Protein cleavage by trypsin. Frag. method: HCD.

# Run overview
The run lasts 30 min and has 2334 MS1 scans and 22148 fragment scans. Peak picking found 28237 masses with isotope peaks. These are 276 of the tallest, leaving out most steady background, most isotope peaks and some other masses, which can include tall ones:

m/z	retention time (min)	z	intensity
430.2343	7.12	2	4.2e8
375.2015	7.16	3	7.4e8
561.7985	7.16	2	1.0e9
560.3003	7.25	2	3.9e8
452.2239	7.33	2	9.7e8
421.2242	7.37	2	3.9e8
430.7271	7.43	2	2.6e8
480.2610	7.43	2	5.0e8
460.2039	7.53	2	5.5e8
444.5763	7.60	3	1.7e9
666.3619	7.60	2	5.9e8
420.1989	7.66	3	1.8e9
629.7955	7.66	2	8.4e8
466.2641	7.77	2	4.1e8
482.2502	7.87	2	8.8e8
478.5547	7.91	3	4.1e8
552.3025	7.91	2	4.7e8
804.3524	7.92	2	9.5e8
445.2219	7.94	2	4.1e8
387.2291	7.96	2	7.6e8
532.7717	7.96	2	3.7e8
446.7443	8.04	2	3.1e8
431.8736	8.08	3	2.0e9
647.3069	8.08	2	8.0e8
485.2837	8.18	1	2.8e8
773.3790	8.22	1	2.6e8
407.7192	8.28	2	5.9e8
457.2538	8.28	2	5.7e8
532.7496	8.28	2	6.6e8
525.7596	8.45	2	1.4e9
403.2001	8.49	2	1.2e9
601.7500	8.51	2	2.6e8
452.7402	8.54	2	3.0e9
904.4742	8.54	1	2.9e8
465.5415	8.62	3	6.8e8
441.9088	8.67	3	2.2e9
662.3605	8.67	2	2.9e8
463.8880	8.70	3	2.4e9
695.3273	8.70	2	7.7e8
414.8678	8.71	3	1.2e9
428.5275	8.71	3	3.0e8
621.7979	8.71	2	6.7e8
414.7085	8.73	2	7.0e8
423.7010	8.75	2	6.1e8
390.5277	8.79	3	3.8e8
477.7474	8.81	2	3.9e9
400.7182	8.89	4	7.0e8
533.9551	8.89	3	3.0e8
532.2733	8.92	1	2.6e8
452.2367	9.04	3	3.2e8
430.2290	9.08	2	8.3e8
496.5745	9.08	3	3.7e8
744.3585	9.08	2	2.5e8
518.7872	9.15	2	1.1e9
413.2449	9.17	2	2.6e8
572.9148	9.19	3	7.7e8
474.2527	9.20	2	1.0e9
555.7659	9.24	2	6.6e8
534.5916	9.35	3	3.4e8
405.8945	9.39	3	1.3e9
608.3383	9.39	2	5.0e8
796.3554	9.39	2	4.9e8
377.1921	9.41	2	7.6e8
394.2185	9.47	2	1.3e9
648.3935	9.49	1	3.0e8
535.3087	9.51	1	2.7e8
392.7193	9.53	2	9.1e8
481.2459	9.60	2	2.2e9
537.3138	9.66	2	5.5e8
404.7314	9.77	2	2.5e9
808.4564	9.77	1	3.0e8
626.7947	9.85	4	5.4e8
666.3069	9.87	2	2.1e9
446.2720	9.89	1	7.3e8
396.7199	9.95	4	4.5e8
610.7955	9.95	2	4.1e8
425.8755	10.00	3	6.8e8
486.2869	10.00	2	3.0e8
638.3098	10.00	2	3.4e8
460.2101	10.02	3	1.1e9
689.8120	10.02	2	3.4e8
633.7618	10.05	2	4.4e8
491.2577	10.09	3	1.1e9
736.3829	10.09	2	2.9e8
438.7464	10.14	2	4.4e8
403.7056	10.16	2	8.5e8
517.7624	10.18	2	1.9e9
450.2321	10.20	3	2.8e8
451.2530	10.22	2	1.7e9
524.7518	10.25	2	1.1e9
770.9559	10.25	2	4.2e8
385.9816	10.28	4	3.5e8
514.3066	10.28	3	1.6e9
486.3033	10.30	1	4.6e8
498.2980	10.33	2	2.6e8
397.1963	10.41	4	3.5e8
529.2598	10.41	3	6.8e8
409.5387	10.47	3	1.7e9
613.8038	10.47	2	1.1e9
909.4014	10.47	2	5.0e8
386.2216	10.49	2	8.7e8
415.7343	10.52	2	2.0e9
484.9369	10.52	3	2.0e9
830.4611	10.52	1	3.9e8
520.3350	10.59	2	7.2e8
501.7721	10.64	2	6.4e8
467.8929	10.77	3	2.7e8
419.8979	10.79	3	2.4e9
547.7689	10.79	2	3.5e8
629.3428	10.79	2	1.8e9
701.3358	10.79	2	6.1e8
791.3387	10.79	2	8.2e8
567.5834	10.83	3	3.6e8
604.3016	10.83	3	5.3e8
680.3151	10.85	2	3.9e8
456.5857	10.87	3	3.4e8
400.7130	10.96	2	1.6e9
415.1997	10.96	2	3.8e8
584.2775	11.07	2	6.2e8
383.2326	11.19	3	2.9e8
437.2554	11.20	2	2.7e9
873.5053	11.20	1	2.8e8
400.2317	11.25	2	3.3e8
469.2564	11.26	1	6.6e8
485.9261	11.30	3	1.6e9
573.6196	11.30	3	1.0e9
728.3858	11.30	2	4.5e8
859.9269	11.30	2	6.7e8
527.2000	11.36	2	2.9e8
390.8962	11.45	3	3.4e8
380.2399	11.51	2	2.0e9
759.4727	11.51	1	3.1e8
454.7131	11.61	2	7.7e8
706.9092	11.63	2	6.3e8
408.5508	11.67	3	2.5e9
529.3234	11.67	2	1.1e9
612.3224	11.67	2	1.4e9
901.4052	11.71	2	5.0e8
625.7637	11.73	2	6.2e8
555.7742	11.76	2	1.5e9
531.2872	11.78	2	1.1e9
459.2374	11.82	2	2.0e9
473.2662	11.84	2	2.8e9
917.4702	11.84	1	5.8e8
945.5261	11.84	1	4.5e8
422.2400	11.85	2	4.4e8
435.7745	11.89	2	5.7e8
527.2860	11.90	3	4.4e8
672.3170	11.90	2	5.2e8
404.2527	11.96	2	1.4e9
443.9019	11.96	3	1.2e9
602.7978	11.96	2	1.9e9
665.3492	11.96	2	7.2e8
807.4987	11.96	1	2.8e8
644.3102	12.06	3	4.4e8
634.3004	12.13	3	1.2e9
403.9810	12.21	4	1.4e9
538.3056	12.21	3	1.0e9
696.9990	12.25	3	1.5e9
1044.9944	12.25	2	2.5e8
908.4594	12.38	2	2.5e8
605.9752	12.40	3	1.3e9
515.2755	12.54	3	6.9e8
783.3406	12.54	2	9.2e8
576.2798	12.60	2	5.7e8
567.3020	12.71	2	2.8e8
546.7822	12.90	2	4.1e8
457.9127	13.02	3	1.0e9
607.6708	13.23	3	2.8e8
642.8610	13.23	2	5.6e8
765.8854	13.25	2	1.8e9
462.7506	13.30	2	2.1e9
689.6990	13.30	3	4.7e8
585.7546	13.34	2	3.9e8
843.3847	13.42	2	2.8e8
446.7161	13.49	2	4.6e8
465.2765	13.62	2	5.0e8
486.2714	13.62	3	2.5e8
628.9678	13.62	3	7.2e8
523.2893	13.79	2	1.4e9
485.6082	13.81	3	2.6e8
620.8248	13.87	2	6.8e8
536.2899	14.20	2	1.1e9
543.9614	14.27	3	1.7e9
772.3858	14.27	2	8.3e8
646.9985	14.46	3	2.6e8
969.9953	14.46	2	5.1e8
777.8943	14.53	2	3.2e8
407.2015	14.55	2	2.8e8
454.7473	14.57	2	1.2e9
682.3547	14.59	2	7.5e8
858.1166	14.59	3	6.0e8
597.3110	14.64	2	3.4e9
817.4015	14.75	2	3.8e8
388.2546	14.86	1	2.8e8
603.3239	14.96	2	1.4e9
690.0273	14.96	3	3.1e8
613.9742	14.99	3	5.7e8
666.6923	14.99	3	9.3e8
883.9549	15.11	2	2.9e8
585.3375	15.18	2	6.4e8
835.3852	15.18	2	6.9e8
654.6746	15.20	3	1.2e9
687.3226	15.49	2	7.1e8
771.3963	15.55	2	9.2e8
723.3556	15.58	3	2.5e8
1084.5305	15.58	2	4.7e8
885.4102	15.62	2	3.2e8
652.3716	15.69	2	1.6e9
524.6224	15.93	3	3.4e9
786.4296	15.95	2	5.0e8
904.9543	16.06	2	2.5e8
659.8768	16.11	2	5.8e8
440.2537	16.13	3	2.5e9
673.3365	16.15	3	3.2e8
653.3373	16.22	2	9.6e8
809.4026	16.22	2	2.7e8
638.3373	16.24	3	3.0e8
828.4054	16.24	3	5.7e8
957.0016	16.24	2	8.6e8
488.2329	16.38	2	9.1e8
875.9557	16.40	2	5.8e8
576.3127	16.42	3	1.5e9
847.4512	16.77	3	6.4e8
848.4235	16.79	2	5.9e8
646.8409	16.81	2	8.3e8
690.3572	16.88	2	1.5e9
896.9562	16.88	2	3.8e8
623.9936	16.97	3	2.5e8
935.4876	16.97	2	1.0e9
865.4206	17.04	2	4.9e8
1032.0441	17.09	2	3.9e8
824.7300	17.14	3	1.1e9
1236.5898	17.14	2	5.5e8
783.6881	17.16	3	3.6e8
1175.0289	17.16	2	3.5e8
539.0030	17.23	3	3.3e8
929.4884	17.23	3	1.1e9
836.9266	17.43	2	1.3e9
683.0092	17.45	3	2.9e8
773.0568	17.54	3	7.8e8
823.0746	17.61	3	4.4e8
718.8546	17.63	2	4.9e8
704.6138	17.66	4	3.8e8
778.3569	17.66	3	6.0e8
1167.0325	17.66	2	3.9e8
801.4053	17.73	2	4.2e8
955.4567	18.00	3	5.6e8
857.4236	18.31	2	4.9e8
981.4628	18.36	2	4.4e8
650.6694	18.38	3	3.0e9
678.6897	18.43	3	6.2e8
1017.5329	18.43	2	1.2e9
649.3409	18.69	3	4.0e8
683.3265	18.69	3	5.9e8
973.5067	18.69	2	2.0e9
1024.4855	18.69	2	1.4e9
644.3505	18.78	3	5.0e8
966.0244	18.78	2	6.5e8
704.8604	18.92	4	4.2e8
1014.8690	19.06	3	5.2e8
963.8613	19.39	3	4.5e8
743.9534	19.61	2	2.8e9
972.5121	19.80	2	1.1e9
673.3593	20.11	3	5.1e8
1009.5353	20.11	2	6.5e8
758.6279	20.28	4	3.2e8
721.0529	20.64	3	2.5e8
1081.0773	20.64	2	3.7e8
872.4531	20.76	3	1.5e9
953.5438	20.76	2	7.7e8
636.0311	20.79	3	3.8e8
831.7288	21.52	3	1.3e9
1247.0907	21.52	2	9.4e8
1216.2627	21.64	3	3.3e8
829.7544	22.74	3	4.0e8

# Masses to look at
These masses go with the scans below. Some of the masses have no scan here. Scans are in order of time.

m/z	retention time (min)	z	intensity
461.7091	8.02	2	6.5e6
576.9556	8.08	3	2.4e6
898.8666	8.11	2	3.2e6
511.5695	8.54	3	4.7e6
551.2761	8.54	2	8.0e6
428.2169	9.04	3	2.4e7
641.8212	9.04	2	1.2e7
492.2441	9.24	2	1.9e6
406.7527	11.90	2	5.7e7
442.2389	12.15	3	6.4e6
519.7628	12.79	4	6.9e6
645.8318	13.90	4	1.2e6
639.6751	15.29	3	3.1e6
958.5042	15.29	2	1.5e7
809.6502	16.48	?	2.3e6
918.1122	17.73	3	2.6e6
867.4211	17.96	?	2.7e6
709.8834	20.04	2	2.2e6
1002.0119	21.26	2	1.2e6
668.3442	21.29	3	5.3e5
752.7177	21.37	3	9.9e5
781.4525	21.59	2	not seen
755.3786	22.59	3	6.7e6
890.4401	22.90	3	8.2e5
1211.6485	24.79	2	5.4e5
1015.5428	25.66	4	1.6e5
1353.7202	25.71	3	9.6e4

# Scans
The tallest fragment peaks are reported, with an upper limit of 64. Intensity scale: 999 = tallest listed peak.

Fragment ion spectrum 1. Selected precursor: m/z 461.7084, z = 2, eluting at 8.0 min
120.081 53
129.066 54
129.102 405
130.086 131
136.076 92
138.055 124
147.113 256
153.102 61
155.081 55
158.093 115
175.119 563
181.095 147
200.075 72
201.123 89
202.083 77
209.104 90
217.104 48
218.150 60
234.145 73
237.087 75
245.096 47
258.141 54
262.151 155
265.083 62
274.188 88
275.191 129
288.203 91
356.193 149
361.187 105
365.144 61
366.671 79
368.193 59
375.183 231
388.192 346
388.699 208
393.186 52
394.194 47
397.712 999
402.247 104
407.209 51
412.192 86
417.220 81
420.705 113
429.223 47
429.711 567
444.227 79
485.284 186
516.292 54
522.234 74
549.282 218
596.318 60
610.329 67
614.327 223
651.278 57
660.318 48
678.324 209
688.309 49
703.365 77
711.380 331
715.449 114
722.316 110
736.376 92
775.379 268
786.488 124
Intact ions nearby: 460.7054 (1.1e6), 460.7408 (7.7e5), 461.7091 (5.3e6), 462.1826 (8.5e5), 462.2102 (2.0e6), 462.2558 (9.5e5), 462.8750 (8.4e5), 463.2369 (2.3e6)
What each peak is: 158.093 is y1-NH3 | 175.119 is y1 | 217.104 is a2 | 245.096 is b2 | 288.203 is y2 | 356.193 is y6-CH4SO++ | 388.192 is y6++ | 402.247 is y3 | 429.711 is prec-CH4SO++ | 485.284 is y4-CH4SO | 549.282 is y4 | 614.327 is y5-CH4SO | 660.318 is y5-H2O | 678.324 is y5 | 711.380 is y6-CH4SO | 775.379 is y6
Call: M[Oxidation]PEM[Oxidation]NIR
Certainty: near certain, 99%

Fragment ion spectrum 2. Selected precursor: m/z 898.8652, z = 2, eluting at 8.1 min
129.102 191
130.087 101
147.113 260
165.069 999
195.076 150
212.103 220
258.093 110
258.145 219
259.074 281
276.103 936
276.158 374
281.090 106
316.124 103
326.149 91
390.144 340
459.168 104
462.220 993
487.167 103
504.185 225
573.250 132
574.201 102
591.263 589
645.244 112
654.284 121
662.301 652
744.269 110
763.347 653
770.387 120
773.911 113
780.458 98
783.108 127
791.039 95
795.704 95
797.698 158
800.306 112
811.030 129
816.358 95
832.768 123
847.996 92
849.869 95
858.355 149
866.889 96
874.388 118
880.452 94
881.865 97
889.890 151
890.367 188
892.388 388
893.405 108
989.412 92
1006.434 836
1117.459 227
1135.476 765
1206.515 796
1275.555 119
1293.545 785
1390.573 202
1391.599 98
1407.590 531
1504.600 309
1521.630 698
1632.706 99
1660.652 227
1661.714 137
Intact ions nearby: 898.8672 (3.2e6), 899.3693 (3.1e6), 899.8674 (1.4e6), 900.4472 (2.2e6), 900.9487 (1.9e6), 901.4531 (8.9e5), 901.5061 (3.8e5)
What each peak is: 129.102 is y1-H2O | 130.087 is y1-NH3 | 147.113 is y1 | 212.103 is b2-CH4SO | 258.093 is b2-H2O | 258.145 is y2-H2O | 259.074 is b2-NH3 | 276.103 is b2 | 276.158 is y2 | 316.124 is int NNS | 326.149 is b3-CH4SO | 390.144 is b3 | 462.220 is y4 | 504.185 is b4 | 573.250 is y5-H2O | 591.263 is y5 | 662.301 is y6 | 763.347 is y7 | 874.388 is y8-H2O | 892.388 is y8 | 989.412 is y9-NH3 | 1006.434 is y9 | 1117.459 is y10-H2O | 1135.476 is y10 | 1206.515 is y11 | 1293.545 is y12 | 1390.573 is y13-NH3 | 1407.590 is y13 | 1504.600 is y14-NH3 | 1521.630 is y14
Call: M[Oxidation]QNNSAENETAEGEEK
Certainty: near certain, 99%

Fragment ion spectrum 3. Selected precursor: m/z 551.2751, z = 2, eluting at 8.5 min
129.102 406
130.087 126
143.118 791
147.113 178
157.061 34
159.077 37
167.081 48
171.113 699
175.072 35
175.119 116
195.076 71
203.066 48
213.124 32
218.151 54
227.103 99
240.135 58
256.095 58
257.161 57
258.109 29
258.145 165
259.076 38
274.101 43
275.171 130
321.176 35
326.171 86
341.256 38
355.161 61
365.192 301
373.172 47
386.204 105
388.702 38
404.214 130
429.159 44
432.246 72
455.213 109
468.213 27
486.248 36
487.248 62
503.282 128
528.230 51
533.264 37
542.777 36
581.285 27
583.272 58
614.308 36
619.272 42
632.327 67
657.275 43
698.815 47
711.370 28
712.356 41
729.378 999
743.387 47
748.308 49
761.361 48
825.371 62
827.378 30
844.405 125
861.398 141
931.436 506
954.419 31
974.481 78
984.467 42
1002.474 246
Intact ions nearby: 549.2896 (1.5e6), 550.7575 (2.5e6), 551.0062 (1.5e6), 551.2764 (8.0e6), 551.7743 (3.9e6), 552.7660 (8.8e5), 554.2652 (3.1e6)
What each peak is: 129.102 is y1-H2O | 130.087 is y1-NH3 | 143.118 is a2 | 147.113 is y1 | 159.077 is int AS | 171.113 is b2 | 175.072 is int SD-CO | 203.066 is int SD | 227.103 is int PE | 240.135 is b3-H2O | 256.095 is int ASD-H2O | 257.161 is y2-H2O | 258.109 is int EQ | 258.145 is b3 | 274.101 is int ASD | 275.171 is y2 | 326.171 is int PEV | 355.161 is b4-H2O | 365.192 is y6++ | 373.172 is b4 | 386.204 is y3-H2O | 404.214 is y3 | 429.159 is int SDPE | 455.213 is int PEVE | 503.282 is y4 | 583.272 is int PEVEQ | 614.308 is y5-H2O | 632.327 is y5 | 711.370 is y6-H2O | 712.356 is y6-NH3 | 729.378 is y6 | 827.378 is b8 | 844.405 is y7 | 931.436 is y8 | 984.467 is y9-H2O | 1002.474 is y9
Call: VASDPEVEQK
Certainty: near certain, 99%

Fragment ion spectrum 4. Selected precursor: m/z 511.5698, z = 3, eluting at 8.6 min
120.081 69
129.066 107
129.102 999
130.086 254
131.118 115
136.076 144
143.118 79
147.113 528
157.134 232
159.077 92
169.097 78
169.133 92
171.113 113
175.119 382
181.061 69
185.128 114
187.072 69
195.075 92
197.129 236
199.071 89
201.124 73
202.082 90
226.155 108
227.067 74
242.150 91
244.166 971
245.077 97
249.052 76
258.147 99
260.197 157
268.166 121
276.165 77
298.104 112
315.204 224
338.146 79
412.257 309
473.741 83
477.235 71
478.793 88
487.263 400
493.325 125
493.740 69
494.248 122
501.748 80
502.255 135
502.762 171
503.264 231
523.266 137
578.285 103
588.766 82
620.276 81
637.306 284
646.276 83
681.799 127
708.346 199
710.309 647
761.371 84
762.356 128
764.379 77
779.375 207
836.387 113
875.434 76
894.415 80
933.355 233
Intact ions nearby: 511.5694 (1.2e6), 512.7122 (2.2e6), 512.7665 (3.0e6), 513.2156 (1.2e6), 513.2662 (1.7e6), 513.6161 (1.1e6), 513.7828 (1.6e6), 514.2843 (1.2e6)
What each peak is: 143.118 is a2 | 171.113 is b2 | 175.119 is y1 | 242.150 is b3 | 473.741 is y8++ | 487.263 is y4 | 588.766 is y10++ | 646.276 is y11++ | 681.799 is y12++ | 710.309 is y13++
Call: IGADDDTSRDPSQR
Certainty: near certain, 99%
Likely co-fragmented peptide: EDAANNYAR/2 at m/z 512.23, with 245.077 is b2 | 523.266 is y4 | 637.306 is y5 | 708.346 is y6 | 779.375 is y7

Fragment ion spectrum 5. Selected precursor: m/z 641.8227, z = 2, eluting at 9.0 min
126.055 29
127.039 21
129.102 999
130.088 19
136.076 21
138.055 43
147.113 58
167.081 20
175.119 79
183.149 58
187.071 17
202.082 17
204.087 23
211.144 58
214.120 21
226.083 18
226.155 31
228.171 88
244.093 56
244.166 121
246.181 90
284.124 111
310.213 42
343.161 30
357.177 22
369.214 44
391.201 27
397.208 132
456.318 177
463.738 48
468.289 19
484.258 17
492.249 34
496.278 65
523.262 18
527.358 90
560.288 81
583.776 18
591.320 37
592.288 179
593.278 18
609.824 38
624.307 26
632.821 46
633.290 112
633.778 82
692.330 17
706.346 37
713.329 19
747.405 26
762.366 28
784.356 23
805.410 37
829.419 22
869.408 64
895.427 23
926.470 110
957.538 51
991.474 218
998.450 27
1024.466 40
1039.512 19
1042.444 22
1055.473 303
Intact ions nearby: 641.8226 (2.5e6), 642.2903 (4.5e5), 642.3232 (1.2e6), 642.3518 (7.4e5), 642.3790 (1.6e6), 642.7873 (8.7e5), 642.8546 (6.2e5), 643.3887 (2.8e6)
What each peak is: 129.102 is y1-H2O | 130.088 is y1-NH3 | 136.076 is Y immonium | 147.113 is y1 | 211.144 is b2-NH3 | 226.155 is y2-H2O | 228.171 is b2 | 244.166 is y2 | 391.201 is y3 | 397.208 is b4-NH3 | 492.249 is y4 | 560.288 is y10-CH4SO++ | 583.776 is y10-NH3++ | 591.320 is y5 | 592.288 is y10++ | 609.824 is prec-CH4SO++ | 632.821 is prec-H2O++ | 692.330 is b6 | 706.346 is y6 | 805.410 is y7-CH4SO | 869.408 is y7 | 991.474 is y9-CH4SO | 998.450 is y8 | 1055.473 is y9
Call: VKGEYDVTM[Oxidation]PK
Certainty: near certain, 98%

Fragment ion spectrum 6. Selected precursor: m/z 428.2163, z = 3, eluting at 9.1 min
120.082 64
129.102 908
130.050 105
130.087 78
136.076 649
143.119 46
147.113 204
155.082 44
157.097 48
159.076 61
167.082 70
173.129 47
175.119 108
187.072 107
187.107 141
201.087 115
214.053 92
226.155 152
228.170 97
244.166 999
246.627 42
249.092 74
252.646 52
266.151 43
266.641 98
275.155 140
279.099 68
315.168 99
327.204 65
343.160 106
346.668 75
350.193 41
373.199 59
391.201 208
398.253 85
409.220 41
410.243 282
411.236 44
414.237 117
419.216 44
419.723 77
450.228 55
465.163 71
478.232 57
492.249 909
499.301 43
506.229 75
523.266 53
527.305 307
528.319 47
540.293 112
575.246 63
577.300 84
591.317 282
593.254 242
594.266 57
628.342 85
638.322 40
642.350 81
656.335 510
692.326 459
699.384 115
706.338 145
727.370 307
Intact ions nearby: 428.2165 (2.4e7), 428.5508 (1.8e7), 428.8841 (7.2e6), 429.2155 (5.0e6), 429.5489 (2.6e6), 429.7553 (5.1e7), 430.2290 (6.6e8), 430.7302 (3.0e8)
The same neutral mass as scan 5, in a different charge state and at about the same time. Recurring here: that scan's b2, b6, y1, y2, y3, y4, y5 and y6.
What each peak is: 129.102 is y1-H2O | 130.087 is y1-NH3 | 136.076 is Y immonium | 147.113 is y1 | 159.076 is int GE-CO | 187.072 is int GE | 226.155 is y2-H2O | 228.170 is b2 | 244.166 is y2 | 246.627 is y4++ | 249.092 is int TM[Oxidation] | 279.099 is int YD | 315.168 is int KGE | 327.204 is y3-CH4SO | 346.668 is b6++ | 391.201 is y3 | 414.237 is b4 | 465.163 is int GEYD | 478.232 is int KGEY | 492.249 is y4 | 577.300 is b5 | 591.317 is y5 | 642.350 is y6-CH4SO | 692.326 is b6 | 706.338 is y6
Call: VKGEYDVTM[Oxidation]PK
Certainty: near certain, 99%

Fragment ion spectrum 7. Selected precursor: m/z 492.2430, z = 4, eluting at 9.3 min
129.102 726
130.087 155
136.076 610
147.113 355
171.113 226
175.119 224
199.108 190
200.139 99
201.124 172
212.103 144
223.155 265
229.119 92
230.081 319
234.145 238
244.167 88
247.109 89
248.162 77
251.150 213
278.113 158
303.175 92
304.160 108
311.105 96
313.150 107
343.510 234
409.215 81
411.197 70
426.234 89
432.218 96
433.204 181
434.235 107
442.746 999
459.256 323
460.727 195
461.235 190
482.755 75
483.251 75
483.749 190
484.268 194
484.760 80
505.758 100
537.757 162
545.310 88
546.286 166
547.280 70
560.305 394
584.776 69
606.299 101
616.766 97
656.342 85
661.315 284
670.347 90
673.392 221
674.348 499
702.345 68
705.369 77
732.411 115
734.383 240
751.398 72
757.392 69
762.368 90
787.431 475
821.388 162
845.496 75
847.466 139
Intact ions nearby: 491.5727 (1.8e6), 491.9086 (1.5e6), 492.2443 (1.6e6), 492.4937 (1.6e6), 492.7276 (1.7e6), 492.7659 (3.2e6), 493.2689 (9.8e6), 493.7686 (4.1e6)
What each peak is: none made
Call: unknown

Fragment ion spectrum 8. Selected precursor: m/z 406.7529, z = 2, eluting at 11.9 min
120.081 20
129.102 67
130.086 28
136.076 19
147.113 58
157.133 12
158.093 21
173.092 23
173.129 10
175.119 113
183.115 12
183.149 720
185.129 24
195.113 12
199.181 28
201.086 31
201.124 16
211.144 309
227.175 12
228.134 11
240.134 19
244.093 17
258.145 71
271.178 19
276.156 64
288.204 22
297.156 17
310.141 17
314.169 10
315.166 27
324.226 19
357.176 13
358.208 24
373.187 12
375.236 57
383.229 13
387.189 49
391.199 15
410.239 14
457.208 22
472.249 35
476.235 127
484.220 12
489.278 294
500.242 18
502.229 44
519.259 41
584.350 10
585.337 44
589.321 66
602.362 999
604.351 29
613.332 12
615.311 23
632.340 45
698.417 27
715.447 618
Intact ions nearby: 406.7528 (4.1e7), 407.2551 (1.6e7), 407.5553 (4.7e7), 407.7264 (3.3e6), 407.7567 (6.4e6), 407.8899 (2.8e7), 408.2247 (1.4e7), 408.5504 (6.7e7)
What each peak is: 158.093 is y1-NH3 | 173.129 is int SI-CO | 175.119 is y1 | 183.149 is a2 | 199.181 is int LL-CO | 201.124 is int SI | 211.144 is b2 | 227.175 is int LL | 228.134 is int LN | 271.178 is y2-NH3 | 288.204 is y2 | 297.156 is int LNS-H2O | 315.166 is int LNS | 324.226 is b3 | 358.208 is y3-NH3 | 375.236 is y3 | 472.249 is y4-NH3 | 489.278 is y4 | 584.350 is y5-H2O | 585.337 is y5-NH3 | 602.362 is y5 | 698.417 is y6-NH3 | 715.447 is y6
Call: PLLNSIR
Certainty: near certain, 99%

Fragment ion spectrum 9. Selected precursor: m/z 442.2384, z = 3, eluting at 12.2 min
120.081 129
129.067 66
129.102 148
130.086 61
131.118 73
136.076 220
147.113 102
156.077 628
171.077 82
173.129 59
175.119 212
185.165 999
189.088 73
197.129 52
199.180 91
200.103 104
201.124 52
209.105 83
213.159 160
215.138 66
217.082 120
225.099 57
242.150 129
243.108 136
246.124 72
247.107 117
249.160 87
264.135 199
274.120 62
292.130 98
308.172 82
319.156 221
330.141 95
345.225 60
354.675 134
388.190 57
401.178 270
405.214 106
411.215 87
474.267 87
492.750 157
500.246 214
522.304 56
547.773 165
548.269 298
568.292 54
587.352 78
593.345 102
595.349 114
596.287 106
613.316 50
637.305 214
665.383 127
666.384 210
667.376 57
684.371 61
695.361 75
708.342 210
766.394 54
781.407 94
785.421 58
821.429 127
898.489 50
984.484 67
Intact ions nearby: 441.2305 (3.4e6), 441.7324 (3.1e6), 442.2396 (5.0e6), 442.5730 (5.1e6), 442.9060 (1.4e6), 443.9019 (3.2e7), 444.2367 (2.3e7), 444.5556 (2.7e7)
What each peak is: 136.076 is Y immonium | 156.077 is y1 | 185.165 is a2 | 209.105 is int AH | 213.159 is b2 | 225.099 is y2-H2O | 242.150 is int IQ | 243.108 is y2 | 264.135 is int QY-CO | 292.130 is int QY | 308.172 is int AHV | 319.156 is y6++ | 330.141 is y3 | 354.675 is y7++ | 401.178 is y4 | 405.214 is int IQY | 411.215 is y8++ | 492.750 is y9++ | 500.246 is y5 | 547.773 is y10-H2O++ | 548.269 is y10-NH3++ | 613.316 is y11++ | 637.305 is y6 | 708.342 is y7 | 821.429 is y8 | 984.484 is y9
Call: VIQYLAHVASSH
Certainty: near certain, 99%

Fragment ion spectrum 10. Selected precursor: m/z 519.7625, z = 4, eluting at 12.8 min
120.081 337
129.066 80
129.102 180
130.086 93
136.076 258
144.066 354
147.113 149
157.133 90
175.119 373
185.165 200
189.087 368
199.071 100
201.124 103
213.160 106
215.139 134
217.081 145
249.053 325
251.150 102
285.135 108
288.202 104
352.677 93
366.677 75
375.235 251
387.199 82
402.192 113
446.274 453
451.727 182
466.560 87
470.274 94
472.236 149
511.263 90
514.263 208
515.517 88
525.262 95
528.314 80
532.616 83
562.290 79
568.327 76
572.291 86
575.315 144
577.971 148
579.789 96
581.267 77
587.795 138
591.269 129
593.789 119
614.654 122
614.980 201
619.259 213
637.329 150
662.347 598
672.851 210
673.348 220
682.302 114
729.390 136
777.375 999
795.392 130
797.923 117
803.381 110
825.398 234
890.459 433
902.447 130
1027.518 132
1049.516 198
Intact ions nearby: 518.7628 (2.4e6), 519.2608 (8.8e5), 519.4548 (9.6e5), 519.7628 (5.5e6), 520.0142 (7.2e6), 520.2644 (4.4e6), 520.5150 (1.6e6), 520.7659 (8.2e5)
What each peak is: 120.081 is F immonium | 175.119 is y1 | 189.087 is a2 | 199.071 is b2-H2O | 201.124 is int SI | 217.081 is b2 | 251.150 is int HL | 285.135 is int FH | 288.202 is y2 | 366.677 is b6++ | 375.235 is y3 | 402.192 is b7++ | 446.274 is y4 | 451.727 is b8++ | 472.236 is b12+++ | 514.263 is y9++ | 525.262 is b9++ | 575.315 is y5 | 577.971 is y15+++ | 587.795 is y10++ | 593.789 is b10++ | 619.259 is b5 | 637.329 is y11++ | 662.347 is y6 | 672.851 is y12++ | 673.348 is y12++ isotope | 729.390 is y13++ | 777.375 is y7 | 797.923 is y14++ | 803.381 is b7 | 890.459 is y8 | 902.447 is b8 | 1027.518 is y9 | 1049.516 is b9
Call: DTQHHLAVFHLDSEASIR
Certainty: near certain, 99%

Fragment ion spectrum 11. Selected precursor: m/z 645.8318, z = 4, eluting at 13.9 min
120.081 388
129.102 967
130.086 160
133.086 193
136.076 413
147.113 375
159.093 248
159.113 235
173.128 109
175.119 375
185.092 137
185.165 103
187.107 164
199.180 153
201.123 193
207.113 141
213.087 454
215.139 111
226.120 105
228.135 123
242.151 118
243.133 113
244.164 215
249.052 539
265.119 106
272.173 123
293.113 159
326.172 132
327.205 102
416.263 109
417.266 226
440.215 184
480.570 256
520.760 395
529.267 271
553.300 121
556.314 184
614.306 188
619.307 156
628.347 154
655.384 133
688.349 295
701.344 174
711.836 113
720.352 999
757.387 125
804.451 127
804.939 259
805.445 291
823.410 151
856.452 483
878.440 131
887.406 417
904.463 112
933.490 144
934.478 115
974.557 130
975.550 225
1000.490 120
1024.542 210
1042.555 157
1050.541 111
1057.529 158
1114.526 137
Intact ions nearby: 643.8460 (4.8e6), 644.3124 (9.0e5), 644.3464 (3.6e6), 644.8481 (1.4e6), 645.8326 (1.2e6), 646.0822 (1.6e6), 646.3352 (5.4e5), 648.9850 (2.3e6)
What each peak is: 129.102 is y1-H2O | 130.086 is y1-NH3 | 147.113 is y1 | 326.172 is int PDI | 440.215 is int PDIN | 480.570 is y13+++ | 553.300 is int PDINL | 556.314 is b6 | 614.306 is y11++ | 655.384 is b7 | 688.349 is y13-CH4SO++ | 701.344 is y6 | 711.836 is y13-NH3++ | 720.352 is y13++ | 823.410 is y8-CH4SO | 856.452 is b10 | 887.406 is y8 | 1000.490 is y9 | 1024.542 is b12-H2O | 1042.555 is b12 | 1050.541 is y10-CH4SO | 1114.526 is y10
Call: VKGGVDVSGGVSVPDINLGEGHM[Oxidation]NVK
Certainty: very likely, 90%

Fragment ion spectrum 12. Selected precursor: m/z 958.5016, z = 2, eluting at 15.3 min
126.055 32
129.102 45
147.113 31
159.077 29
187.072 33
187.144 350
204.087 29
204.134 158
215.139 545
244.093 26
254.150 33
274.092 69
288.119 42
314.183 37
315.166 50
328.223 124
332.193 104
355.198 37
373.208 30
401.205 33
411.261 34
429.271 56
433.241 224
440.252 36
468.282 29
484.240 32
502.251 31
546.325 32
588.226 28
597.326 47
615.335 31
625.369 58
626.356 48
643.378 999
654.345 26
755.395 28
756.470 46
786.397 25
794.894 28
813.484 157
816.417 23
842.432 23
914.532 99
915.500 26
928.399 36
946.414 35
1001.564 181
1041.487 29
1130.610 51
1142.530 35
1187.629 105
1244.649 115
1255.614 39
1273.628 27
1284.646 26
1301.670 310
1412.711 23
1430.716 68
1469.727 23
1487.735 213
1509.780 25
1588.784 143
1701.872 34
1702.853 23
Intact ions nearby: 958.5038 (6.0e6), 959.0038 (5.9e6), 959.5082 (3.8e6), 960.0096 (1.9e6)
What each peak is: 129.102 is y1-H2O | 147.113 is y1 | 159.077 is int TG | 187.072 is int GE | 187.144 is a2 | 204.134 is y2 | 215.139 is b2 | 244.093 is int GEG | 288.119 is int TGE | 314.183 is y3-H2O | 315.166 is y3-NH3 | 328.223 is b3 | 332.193 is y3 | 401.205 is int LTGE | 411.261 is b4-H2O | 429.271 is b4 | 433.241 is y4 | 440.252 is int PLTQ | 468.282 is b5-H2O | 546.325 is y5 | 597.326 is b6-H2O | 615.335 is b6 | 625.369 is y6-H2O | 626.356 is y6-NH3 | 643.378 is y6 | 654.345 is b7-H2O | 786.397 is b9 | 794.894 is y17++ | 813.484 is y8 | 842.432 is y18-H2O++ | 914.532 is y9 | 1001.564 is y10 | 1130.610 is y11 | 1142.530 is b13-H2O | 1187.629 is y12 | 1244.649 is y13 | 1255.614 is b14-H2O | 1273.628 is b14 | 1284.646 is y14-NH3 | 1301.670 is y14 | 1412.711 is y15-H2O | 1430.716 is y15 | 1469.727 is y16-H2O | 1487.735 is y16 | 1588.784 is y17 | 1701.872 is y18
Call: TLLTGEGGGESTGLPLTQGK
Certainty: near certain, 99%

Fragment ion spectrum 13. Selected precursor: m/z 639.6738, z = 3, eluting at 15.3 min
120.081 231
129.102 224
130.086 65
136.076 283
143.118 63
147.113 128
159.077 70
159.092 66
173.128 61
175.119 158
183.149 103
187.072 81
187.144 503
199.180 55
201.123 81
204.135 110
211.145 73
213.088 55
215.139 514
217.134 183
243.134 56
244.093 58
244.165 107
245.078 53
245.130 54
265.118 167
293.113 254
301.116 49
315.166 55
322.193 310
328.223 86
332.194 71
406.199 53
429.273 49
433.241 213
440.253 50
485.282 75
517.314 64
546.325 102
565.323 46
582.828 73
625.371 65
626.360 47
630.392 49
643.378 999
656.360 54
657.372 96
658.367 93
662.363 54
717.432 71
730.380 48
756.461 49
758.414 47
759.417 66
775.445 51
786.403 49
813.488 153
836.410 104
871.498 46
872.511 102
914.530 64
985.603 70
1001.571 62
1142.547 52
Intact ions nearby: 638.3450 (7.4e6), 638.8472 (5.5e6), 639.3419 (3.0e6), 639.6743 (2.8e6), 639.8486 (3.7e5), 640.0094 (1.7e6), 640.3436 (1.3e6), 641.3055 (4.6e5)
What each peak is: 129.102 is y1-H2O | 130.086 is y1-NH3 | 147.113 is y1 | 159.077 is int TG | 183.149 is int LP-CO | 187.072 is int GE | 187.144 is a2 | 204.135 is y2 | 211.145 is int LP | 215.139 is b2 | 244.093 is int GEG | 301.116 is int GEGG | 315.166 is y3-NH3 | 322.193 is y6++ | 328.223 is b3 | 332.194 is y3 | 429.273 is b4 | 433.241 is y4 | 440.253 is int PLTQ | 546.325 is y5 | 625.371 is y6-H2O | 643.378 is y6 | 756.461 is y7 | 786.403 is b9 | 813.488 is y8 | 914.530 is y9 | 1001.571 is y10
Call: TLLTGEGGGESTGLPLTQGK isolated at M+1
Certainty: near certain, 99%

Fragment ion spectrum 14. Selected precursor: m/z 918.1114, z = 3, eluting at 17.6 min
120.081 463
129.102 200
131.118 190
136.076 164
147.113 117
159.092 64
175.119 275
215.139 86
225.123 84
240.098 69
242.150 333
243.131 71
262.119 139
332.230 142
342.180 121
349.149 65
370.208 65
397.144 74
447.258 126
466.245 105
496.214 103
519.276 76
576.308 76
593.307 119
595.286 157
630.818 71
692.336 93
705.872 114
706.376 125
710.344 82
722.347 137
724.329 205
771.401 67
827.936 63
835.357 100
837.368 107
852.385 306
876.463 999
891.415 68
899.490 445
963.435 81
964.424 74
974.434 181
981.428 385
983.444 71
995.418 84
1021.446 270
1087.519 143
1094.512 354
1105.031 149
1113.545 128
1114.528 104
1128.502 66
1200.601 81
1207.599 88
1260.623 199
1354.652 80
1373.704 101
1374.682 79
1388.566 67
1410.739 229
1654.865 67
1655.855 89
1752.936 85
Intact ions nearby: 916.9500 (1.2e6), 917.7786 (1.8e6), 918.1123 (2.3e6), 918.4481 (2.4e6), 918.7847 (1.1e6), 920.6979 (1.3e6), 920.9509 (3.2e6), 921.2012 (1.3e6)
What each peak is: 120.081 is F immonium | 136.076 is Y immonium | 175.119 is y1 | 262.119 is b2 | 342.180 is int PPF | 349.149 is b3 | 593.307 is y5 | 705.872 is y12++ | 706.376 is y12++ isotope | 722.347 is y6 | 827.936 is y14++ | 837.368 is y7 | 876.463 is y15++ | 974.434 is y8 | 1087.519 is y9 | 1200.601 is y10 | 1410.739 is y12 | 1654.865 is y14 | 1655.855 is y14 isotope
Call: FNSYNNAGMPPFPIIIHDEPSYAR isolated at M+2
Certainty: very likely, 95%

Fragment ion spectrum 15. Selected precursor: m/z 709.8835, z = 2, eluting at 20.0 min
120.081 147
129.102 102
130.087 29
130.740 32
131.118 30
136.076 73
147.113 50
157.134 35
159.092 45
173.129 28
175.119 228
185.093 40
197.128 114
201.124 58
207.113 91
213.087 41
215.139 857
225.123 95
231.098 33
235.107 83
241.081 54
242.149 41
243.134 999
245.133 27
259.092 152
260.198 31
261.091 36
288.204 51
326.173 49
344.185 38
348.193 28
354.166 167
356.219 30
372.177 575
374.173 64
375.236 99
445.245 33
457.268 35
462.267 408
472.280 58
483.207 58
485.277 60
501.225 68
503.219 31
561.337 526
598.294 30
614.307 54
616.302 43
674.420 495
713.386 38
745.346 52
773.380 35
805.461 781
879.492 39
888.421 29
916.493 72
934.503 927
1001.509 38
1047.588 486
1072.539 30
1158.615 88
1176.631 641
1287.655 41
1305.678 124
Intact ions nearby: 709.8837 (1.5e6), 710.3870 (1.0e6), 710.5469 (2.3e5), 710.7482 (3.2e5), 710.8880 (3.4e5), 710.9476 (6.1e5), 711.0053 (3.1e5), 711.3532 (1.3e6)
What each peak is: 173.129 is int SL-CO | 175.119 is y1 | 201.124 is int SL | 215.139 is a2 | 225.123 is b2-H2O | 231.098 is int EE-CO | 241.081 is int EE-H2O | 243.134 is b2 | 245.133 is int ML | 259.092 is int EE | 261.091 is int EM | 288.204 is y2 | 344.185 is a3 | 354.166 is b3-H2O | 372.177 is b3 | 374.173 is int LEM | 375.236 is y3 | 445.245 is y4-NH3 | 462.267 is y4 | 503.219 is int ELEM | 561.337 is y5 | 614.307 is b5 | 674.420 is y6 | 745.346 is b6 | 805.461 is y7 | 916.493 is y8-H2O | 934.503 is y8 | 1047.588 is y9 | 1158.615 is y10-H2O | 1176.631 is y10 | 1287.655 is y11-H2O | 1305.678 is y11
Call: LEELEMLVSSLR
Certainty: near certain, 99%

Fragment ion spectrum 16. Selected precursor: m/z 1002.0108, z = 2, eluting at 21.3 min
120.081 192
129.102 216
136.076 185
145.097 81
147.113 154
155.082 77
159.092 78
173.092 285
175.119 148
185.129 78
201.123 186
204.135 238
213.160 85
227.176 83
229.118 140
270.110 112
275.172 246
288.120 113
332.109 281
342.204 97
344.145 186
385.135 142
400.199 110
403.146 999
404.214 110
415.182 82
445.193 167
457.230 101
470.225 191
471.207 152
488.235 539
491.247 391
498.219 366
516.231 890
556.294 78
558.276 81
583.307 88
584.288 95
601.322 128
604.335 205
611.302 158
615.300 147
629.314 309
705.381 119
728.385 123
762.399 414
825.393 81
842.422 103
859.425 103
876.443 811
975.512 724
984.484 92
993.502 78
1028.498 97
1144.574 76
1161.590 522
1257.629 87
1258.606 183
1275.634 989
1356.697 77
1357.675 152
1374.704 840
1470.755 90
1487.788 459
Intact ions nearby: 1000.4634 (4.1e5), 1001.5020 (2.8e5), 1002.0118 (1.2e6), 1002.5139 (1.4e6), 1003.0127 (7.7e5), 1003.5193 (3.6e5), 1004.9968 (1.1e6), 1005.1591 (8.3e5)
What each peak is: 129.102 is y1-H2O | 145.097 is a2 | 147.113 is y1 | 155.082 is b2-H2O | 159.092 is W immonium | 173.092 is b2 | 201.123 is int LS | 204.135 is y2 | 213.160 is int IV | 227.176 is int II | 229.118 is int DI | 270.110 is b3-H2O | 275.172 is y3 | 288.120 is b3 | 332.109 is int TDD | 342.204 is int DII | 344.145 is int DDI | 385.135 is b4-H2O | 400.199 is int VNW | 403.146 is b4 | 404.214 is y4 | 445.193 is int TDDI | 457.230 is int DDII | 488.235 is a5 | 491.247 is y5 | 498.219 is b5-H2O | 516.231 is b5 | 601.322 is a6 | 604.335 is y6 | 611.302 is b6-H2O | 629.314 is b6 | 705.381 is y7 | 728.385 is b7 | 762.399 is y8 | 825.393 is b8-NH3 | 842.422 is b8 | 859.425 is y9-NH3 | 876.443 is y9 | 975.512 is y10 | 993.502 is prec-NH3++ | 1028.498 is b9 | 1144.574 is y11-NH3 | 1161.590 is y11 | 1257.629 is y12-H2O | 1258.606 is y12-NH3 | 1275.634 is y12 | 1356.697 is y13-H2O | 1357.675 is y13-NH3 | 1374.704 is y13 | 1470.755 is y14-NH3 | 1487.788 is y14
Call: ATDDIIVNWVNGTLSEAGK
Certainty: near certain, 99%

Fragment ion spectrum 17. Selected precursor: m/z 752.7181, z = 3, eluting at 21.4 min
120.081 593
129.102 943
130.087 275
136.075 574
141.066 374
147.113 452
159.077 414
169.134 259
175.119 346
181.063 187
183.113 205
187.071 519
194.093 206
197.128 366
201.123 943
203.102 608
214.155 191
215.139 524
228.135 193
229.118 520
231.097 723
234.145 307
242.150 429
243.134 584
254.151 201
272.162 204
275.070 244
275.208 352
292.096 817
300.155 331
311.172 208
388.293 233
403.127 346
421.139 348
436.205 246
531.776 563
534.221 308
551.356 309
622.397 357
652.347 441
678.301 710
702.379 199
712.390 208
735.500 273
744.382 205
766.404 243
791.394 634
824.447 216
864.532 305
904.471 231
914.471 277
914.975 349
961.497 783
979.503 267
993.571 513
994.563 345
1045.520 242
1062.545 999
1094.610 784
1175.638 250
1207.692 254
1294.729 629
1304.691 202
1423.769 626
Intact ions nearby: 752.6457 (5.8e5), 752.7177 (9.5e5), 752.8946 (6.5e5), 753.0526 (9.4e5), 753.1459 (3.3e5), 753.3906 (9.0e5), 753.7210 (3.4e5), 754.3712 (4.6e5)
What each peak is: 129.102 is y1-H2O | 130.087 is y1-NH3 | 136.075 is Y immonium | 147.113 is y1 | 275.208 is y2 | 388.293 is y3 | 551.356 is y4 | 622.397 is y5 | 712.390 is y12++ | 824.447 is y14-NH3++ | 993.571 is y8 | 1094.610 is y9 | 1207.692 is y10 | 1294.729 is y11 | 1423.769 is y12
Call: SDLEM[Oxidation]QIESLTEELAYLKK
Certainty: very likely, 95%

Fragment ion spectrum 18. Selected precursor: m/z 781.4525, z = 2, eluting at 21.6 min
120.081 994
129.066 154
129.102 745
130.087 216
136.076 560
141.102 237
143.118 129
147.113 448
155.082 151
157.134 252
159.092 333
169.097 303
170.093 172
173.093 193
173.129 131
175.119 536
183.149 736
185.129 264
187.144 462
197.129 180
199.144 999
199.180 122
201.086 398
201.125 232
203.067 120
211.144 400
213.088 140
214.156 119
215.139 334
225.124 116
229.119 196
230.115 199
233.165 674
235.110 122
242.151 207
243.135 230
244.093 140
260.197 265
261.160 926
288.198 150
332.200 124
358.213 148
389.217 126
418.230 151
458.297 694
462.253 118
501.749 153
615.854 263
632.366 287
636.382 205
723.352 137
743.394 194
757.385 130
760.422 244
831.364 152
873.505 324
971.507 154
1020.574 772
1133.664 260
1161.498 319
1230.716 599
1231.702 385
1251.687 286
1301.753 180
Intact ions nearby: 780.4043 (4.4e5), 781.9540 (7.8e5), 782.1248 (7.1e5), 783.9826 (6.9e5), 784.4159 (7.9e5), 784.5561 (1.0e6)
What each peak is: 120.081 is F immonium | 129.102 is y1-H2O | 130.087 is y1-NH3 | 147.113 is y1 | 233.165 is a2 | 260.197 is y2 | 261.160 is b2 | 332.200 is b3 | 358.213 is int PIF | 389.217 is int FLQ | 462.253 is y4 | 615.854 is y11++ | 632.366 is y6 | 743.394 is y7-NH3 | 760.422 is y7 | 873.505 is y8 | 1020.574 is y9 | 1133.664 is y10 | 1230.716 is y11 | 1301.753 is y12
Call: LFAPIFLQGLSDLK
Certainty: near certain, 99%

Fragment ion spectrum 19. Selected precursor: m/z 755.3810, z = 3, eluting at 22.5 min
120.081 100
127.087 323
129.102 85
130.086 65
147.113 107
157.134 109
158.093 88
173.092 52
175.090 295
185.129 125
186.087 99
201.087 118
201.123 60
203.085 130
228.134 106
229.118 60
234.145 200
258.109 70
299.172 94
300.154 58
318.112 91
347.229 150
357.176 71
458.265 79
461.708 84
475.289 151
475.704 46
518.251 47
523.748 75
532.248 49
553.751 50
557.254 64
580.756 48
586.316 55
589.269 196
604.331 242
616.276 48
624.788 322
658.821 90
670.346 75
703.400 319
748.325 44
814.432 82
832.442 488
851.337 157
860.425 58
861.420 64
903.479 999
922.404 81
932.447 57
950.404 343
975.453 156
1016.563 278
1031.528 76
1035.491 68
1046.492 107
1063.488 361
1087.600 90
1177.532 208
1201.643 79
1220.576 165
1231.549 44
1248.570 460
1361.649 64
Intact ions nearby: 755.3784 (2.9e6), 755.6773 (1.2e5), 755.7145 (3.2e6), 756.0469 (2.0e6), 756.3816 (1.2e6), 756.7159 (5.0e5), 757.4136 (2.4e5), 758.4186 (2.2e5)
What each peak is: 120.081 is F immonium | 129.102 is y1-H2O | 130.086 is y1-NH3 | 147.113 is y1 | 157.134 is int AL-CO | 158.093 is int NA-CO | 173.092 is int AE-CO | 175.090 is a2 | 185.129 is int AL | 186.087 is int NA | 201.087 is int AE | 201.123 is int LS | 203.085 is b2 | 228.134 is int LN | 229.118 is int EV | 234.145 is y2 | 258.109 is int EQ | 299.172 is int LNA | 300.154 is int AEV | 318.112 is b3 | 347.229 is y3 | 357.176 is int VEQ | 458.265 is y4-NH3 | 475.289 is y4 | 475.704 is b8++ | 532.248 is b9++ | 580.756 is b10-NH3++ | 586.316 is y5-H2O | 589.269 is b10++ | 604.331 is y5 | 616.276 is b11-NH3++ | 624.788 is b11++ | 703.400 is y6 | 814.432 is y7-H2O | 832.442 is y7 | 851.337 is b7 | 903.479 is y8 | 922.404 is a8 | 950.404 is b8 | 1016.563 is y9 | 1031.528 is y18++ | 1035.491 is a9 | 1063.488 is b9 | 1087.600 is y10 | 1177.532 is b10 | 1201.643 is y11 | 1220.576 is a11 | 1231.549 is b11-NH3 | 1248.570 is b11 | 1361.649 is b12
Call: AMDFDRDVLNALAEVEQLSK
Certainty: near certain, 99%

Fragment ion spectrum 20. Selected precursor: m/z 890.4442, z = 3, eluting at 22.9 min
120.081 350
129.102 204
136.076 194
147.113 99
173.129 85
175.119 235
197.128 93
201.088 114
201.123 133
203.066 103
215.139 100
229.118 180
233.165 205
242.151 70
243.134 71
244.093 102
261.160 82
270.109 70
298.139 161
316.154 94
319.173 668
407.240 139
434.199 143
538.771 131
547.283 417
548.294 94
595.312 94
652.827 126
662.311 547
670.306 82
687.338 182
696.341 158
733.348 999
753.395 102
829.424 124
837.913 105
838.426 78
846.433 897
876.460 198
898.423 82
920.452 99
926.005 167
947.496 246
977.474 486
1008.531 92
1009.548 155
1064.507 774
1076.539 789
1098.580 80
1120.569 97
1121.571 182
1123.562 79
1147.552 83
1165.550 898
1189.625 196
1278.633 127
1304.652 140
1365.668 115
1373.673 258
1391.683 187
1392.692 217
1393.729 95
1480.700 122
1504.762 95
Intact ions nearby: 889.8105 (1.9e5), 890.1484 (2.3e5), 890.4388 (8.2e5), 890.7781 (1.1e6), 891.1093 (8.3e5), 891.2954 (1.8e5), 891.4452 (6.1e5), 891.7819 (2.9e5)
What each peak is: 129.102 is a2 | 173.129 is int SL-CO | 175.119 is y1 | 197.128 is int LT-H2O | 201.088 is int AE | 201.123 is int SL | 203.066 is int DS | 215.139 is int LT | 229.118 is int LD | 243.134 is int EI | 319.173 is y3 | 407.240 is b4 | 434.199 is y4 | 538.771 is b11++ | 547.283 is y5 | 595.312 is b12++ | 652.827 is b13++ | 662.311 is y6 | 687.338 is b14-H2O++ | 696.341 is b14++ | 733.348 is y7 | 837.913 is b17-H2O++ | 846.433 is y8 | 876.460 is b9 | 947.496 is b10 | 977.474 is y9 | 1064.507 is y10 | 1076.539 is b11 | 1147.552 is y11-H2O | 1165.550 is y11 | 1189.625 is b12 | 1278.633 is y12 | 1304.652 is b13 | 1365.668 is y13 | 1373.673 is b14-H2O | 1391.683 is b14 | 1392.692 is b14 isotope | 1480.700 is y14 | 1504.762 is b15
Call: GVIHPGSLDAEIDSLTSMLADLDGSR
Certainty: near certain, 99%

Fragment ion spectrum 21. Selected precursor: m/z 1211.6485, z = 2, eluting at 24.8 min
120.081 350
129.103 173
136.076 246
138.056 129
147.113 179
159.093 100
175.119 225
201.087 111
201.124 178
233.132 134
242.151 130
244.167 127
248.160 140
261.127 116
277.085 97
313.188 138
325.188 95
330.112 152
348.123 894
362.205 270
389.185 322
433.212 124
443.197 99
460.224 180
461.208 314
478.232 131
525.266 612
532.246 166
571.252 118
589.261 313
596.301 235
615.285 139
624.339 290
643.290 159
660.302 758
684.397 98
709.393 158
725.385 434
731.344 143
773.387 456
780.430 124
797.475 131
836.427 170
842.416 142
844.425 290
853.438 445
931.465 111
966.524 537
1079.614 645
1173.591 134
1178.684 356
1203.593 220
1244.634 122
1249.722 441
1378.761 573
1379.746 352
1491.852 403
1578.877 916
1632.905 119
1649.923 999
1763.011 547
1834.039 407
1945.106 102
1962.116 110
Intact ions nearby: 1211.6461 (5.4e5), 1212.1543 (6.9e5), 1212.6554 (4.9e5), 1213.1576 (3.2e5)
What each peak is: 129.103 is y1-H2O | 136.076 is Y immonium | 147.113 is y1 | 201.087 is b2 | 201.124 is int SL | 233.132 is int M[Oxidation]L-CO | 242.151 is int LQ | 248.160 is y2 | 261.127 is int M[Oxidation]L | 277.085 is int EM[Oxidation] | 313.188 is int LQA | 330.112 is b3-H2O | 348.123 is b3 | 362.205 is y3 | 389.185 is int M[Oxidation]LQ | 433.212 is a4 | 443.197 is b4-H2O | 460.224 is int M[Oxidation]LQA | 461.208 is b4 | 478.232 is int TVYN | 525.266 is y4 | 571.252 is b5-H2O | 589.261 is b5 | 596.301 is b6-CH4SO | 624.339 is y5 | 660.302 is b6 | 709.393 is b7-CH4SO | 725.385 is y6 | 773.387 is b7 | 780.430 is b8-CH4SO | 836.427 is y7-NH3 | 844.425 is b8 | 853.438 is y7 | 931.465 is b9 | 966.524 is y8 | 1079.614 is y9 | 1173.591 is b11 | 1178.684 is y10 | 1244.634 is b12 | 1249.722 is y11 | 1378.761 is y12 | 1491.852 is y13 | 1578.877 is y14 | 1632.905 is y15-NH3 | 1649.923 is y15 | 1763.011 is y16 | 1834.039 is y17 | 1962.116 is y18
Call: AEM[Oxidation]LQALASLEAVLLQTVYNTK
Certainty: near certain, 99%

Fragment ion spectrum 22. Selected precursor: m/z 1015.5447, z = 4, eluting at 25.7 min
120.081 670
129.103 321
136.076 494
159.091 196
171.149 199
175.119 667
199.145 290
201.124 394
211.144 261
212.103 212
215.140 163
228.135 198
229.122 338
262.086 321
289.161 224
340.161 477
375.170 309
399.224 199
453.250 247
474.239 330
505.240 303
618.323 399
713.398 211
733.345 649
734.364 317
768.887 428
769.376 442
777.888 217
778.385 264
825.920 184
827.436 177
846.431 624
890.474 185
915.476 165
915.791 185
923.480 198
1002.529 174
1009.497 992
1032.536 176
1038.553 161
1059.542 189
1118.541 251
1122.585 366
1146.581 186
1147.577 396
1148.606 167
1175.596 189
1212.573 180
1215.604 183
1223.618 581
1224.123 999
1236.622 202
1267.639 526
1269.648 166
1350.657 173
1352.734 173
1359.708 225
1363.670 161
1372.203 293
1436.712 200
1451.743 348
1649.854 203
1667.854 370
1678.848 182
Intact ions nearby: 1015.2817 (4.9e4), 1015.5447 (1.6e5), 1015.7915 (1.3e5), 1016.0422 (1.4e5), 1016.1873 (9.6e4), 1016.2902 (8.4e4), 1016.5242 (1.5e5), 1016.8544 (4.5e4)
What each peak is: 120.081 is F immonium | 136.076 is Y immonium | 175.119 is y1 | 289.161 is y2 | 340.161 is int PNQ | 505.240 is y4 | 618.323 is y5 | 713.398 is int PNQLFI | 733.345 is y6 | 846.431 is y7 | 1009.497 is y8 | 1059.542 is b19++ | 1122.585 is y9 | 1223.618 is b11 | 1451.743 is b13 | 1678.848 is y14
Call: NMLVLNLSHNSIDTIPNQLFINLTDLLYLDLSENR isolated at M+3
Certainty: likely, 80%

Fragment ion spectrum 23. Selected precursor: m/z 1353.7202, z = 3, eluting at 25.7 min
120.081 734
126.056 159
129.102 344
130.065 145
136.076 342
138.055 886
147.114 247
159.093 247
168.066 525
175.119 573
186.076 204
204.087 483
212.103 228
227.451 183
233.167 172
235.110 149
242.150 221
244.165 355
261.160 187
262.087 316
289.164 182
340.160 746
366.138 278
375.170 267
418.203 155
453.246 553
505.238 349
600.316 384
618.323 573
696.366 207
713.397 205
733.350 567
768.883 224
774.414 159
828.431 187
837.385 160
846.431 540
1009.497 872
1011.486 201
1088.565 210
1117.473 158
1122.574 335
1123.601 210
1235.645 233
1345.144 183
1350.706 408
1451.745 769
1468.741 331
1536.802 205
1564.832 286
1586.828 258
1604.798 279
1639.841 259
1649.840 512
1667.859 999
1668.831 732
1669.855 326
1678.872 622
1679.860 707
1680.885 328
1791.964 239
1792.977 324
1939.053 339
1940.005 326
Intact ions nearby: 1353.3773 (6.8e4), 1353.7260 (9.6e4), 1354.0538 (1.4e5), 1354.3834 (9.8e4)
What each peak is: 120.081 is F immonium | 136.076 is Y immonium | 175.119 is y1 | 289.164 is y2 | 340.160 is int PNQ | 418.203 is y3 | 453.246 is int IPNQ | 505.238 is y4 | 600.316 is y5-H2O | 618.323 is y5 | 713.397 is int PNQLFI | 733.350 is y6 | 774.414 is y13-NH3++ | 828.431 is y7-H2O | 846.431 is y7 | 1009.497 is y8 | 1122.574 is y9 | 1235.645 is y10 | 1350.706 is y11 | 1451.745 is b13 | 1564.832 is y13 | 1678.872 is y14 | 1791.964 is y15 | 1792.977 is y15 isotope | 1939.053 is y16
Call: NMLVLNLSHNSIDTIPNQLFINLTDLLYLDLSENR isolated at M+3
Certainty: toss-up, 55%
Also possible: NMLVLNLSHN[Deamidated]SIDTIPNQLFINLTDLLYLDLSENR isolated at M+2, long shot, 10%; NMLVLNLSHNSIDTIPN[Deamidated]QLFINLTDLLYLDLSENR isolated at M+2, long shot, 10%
Either deamidation, or the instrument picked a heavier isotope.

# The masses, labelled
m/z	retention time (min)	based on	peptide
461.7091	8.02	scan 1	M[Oxidation]PEM[Oxidation]NIR
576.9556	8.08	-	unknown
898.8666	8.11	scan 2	M[Oxidation]QNNSAENETAEGEEK
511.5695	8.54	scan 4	IGADDDTSRDPSQR
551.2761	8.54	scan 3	VASDPEVEQK
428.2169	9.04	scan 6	VKGEYDVTM[Oxidation]PK
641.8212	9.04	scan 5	VKGEYDVTM[Oxidation]PK
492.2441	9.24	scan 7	unknown
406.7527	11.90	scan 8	PLLNSIR
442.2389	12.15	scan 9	VIQYLAHVASSH
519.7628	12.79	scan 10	DTQHHLAVFHLDSEASIR
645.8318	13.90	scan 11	VKGGVDVSGGVSVPDINLGEGHM[Oxidation]NVK
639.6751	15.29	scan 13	TLLTGEGGGESTGLPLTQGK isolated at M+1
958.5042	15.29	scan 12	TLLTGEGGGESTGLPLTQGK
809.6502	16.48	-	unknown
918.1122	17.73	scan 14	FNSYNNAGMPPFPIIIHDEPSYAR isolated at M+2
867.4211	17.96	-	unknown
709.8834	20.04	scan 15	LEELEMLVSSLR
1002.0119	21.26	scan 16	ATDDIIVNWVNGTLSEAGK
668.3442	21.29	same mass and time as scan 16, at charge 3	ATDDIIVNWVNGTLSEAGK
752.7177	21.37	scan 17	SDLEM[Oxidation]QIESLTEELAYLKK
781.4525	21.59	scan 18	LFAPIFLQGLSDLK
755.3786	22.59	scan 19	AMDFDRDVLNALAEVEQLSK
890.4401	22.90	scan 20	GVIHPGSLDAEIDSLTSMLADLDGSR
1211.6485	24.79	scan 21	AEM[Oxidation]LQALASLEAVLLQTVYNTK
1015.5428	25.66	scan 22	NMLVLNLSHNSIDTIPNQLFINLTDLLYLDLSENR isolated at M+3 (uncertain)
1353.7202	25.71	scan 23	NMLVLNLSHNSIDTIPNQLFINLTDLLYLDLSENR isolated at M+3 (uncertain)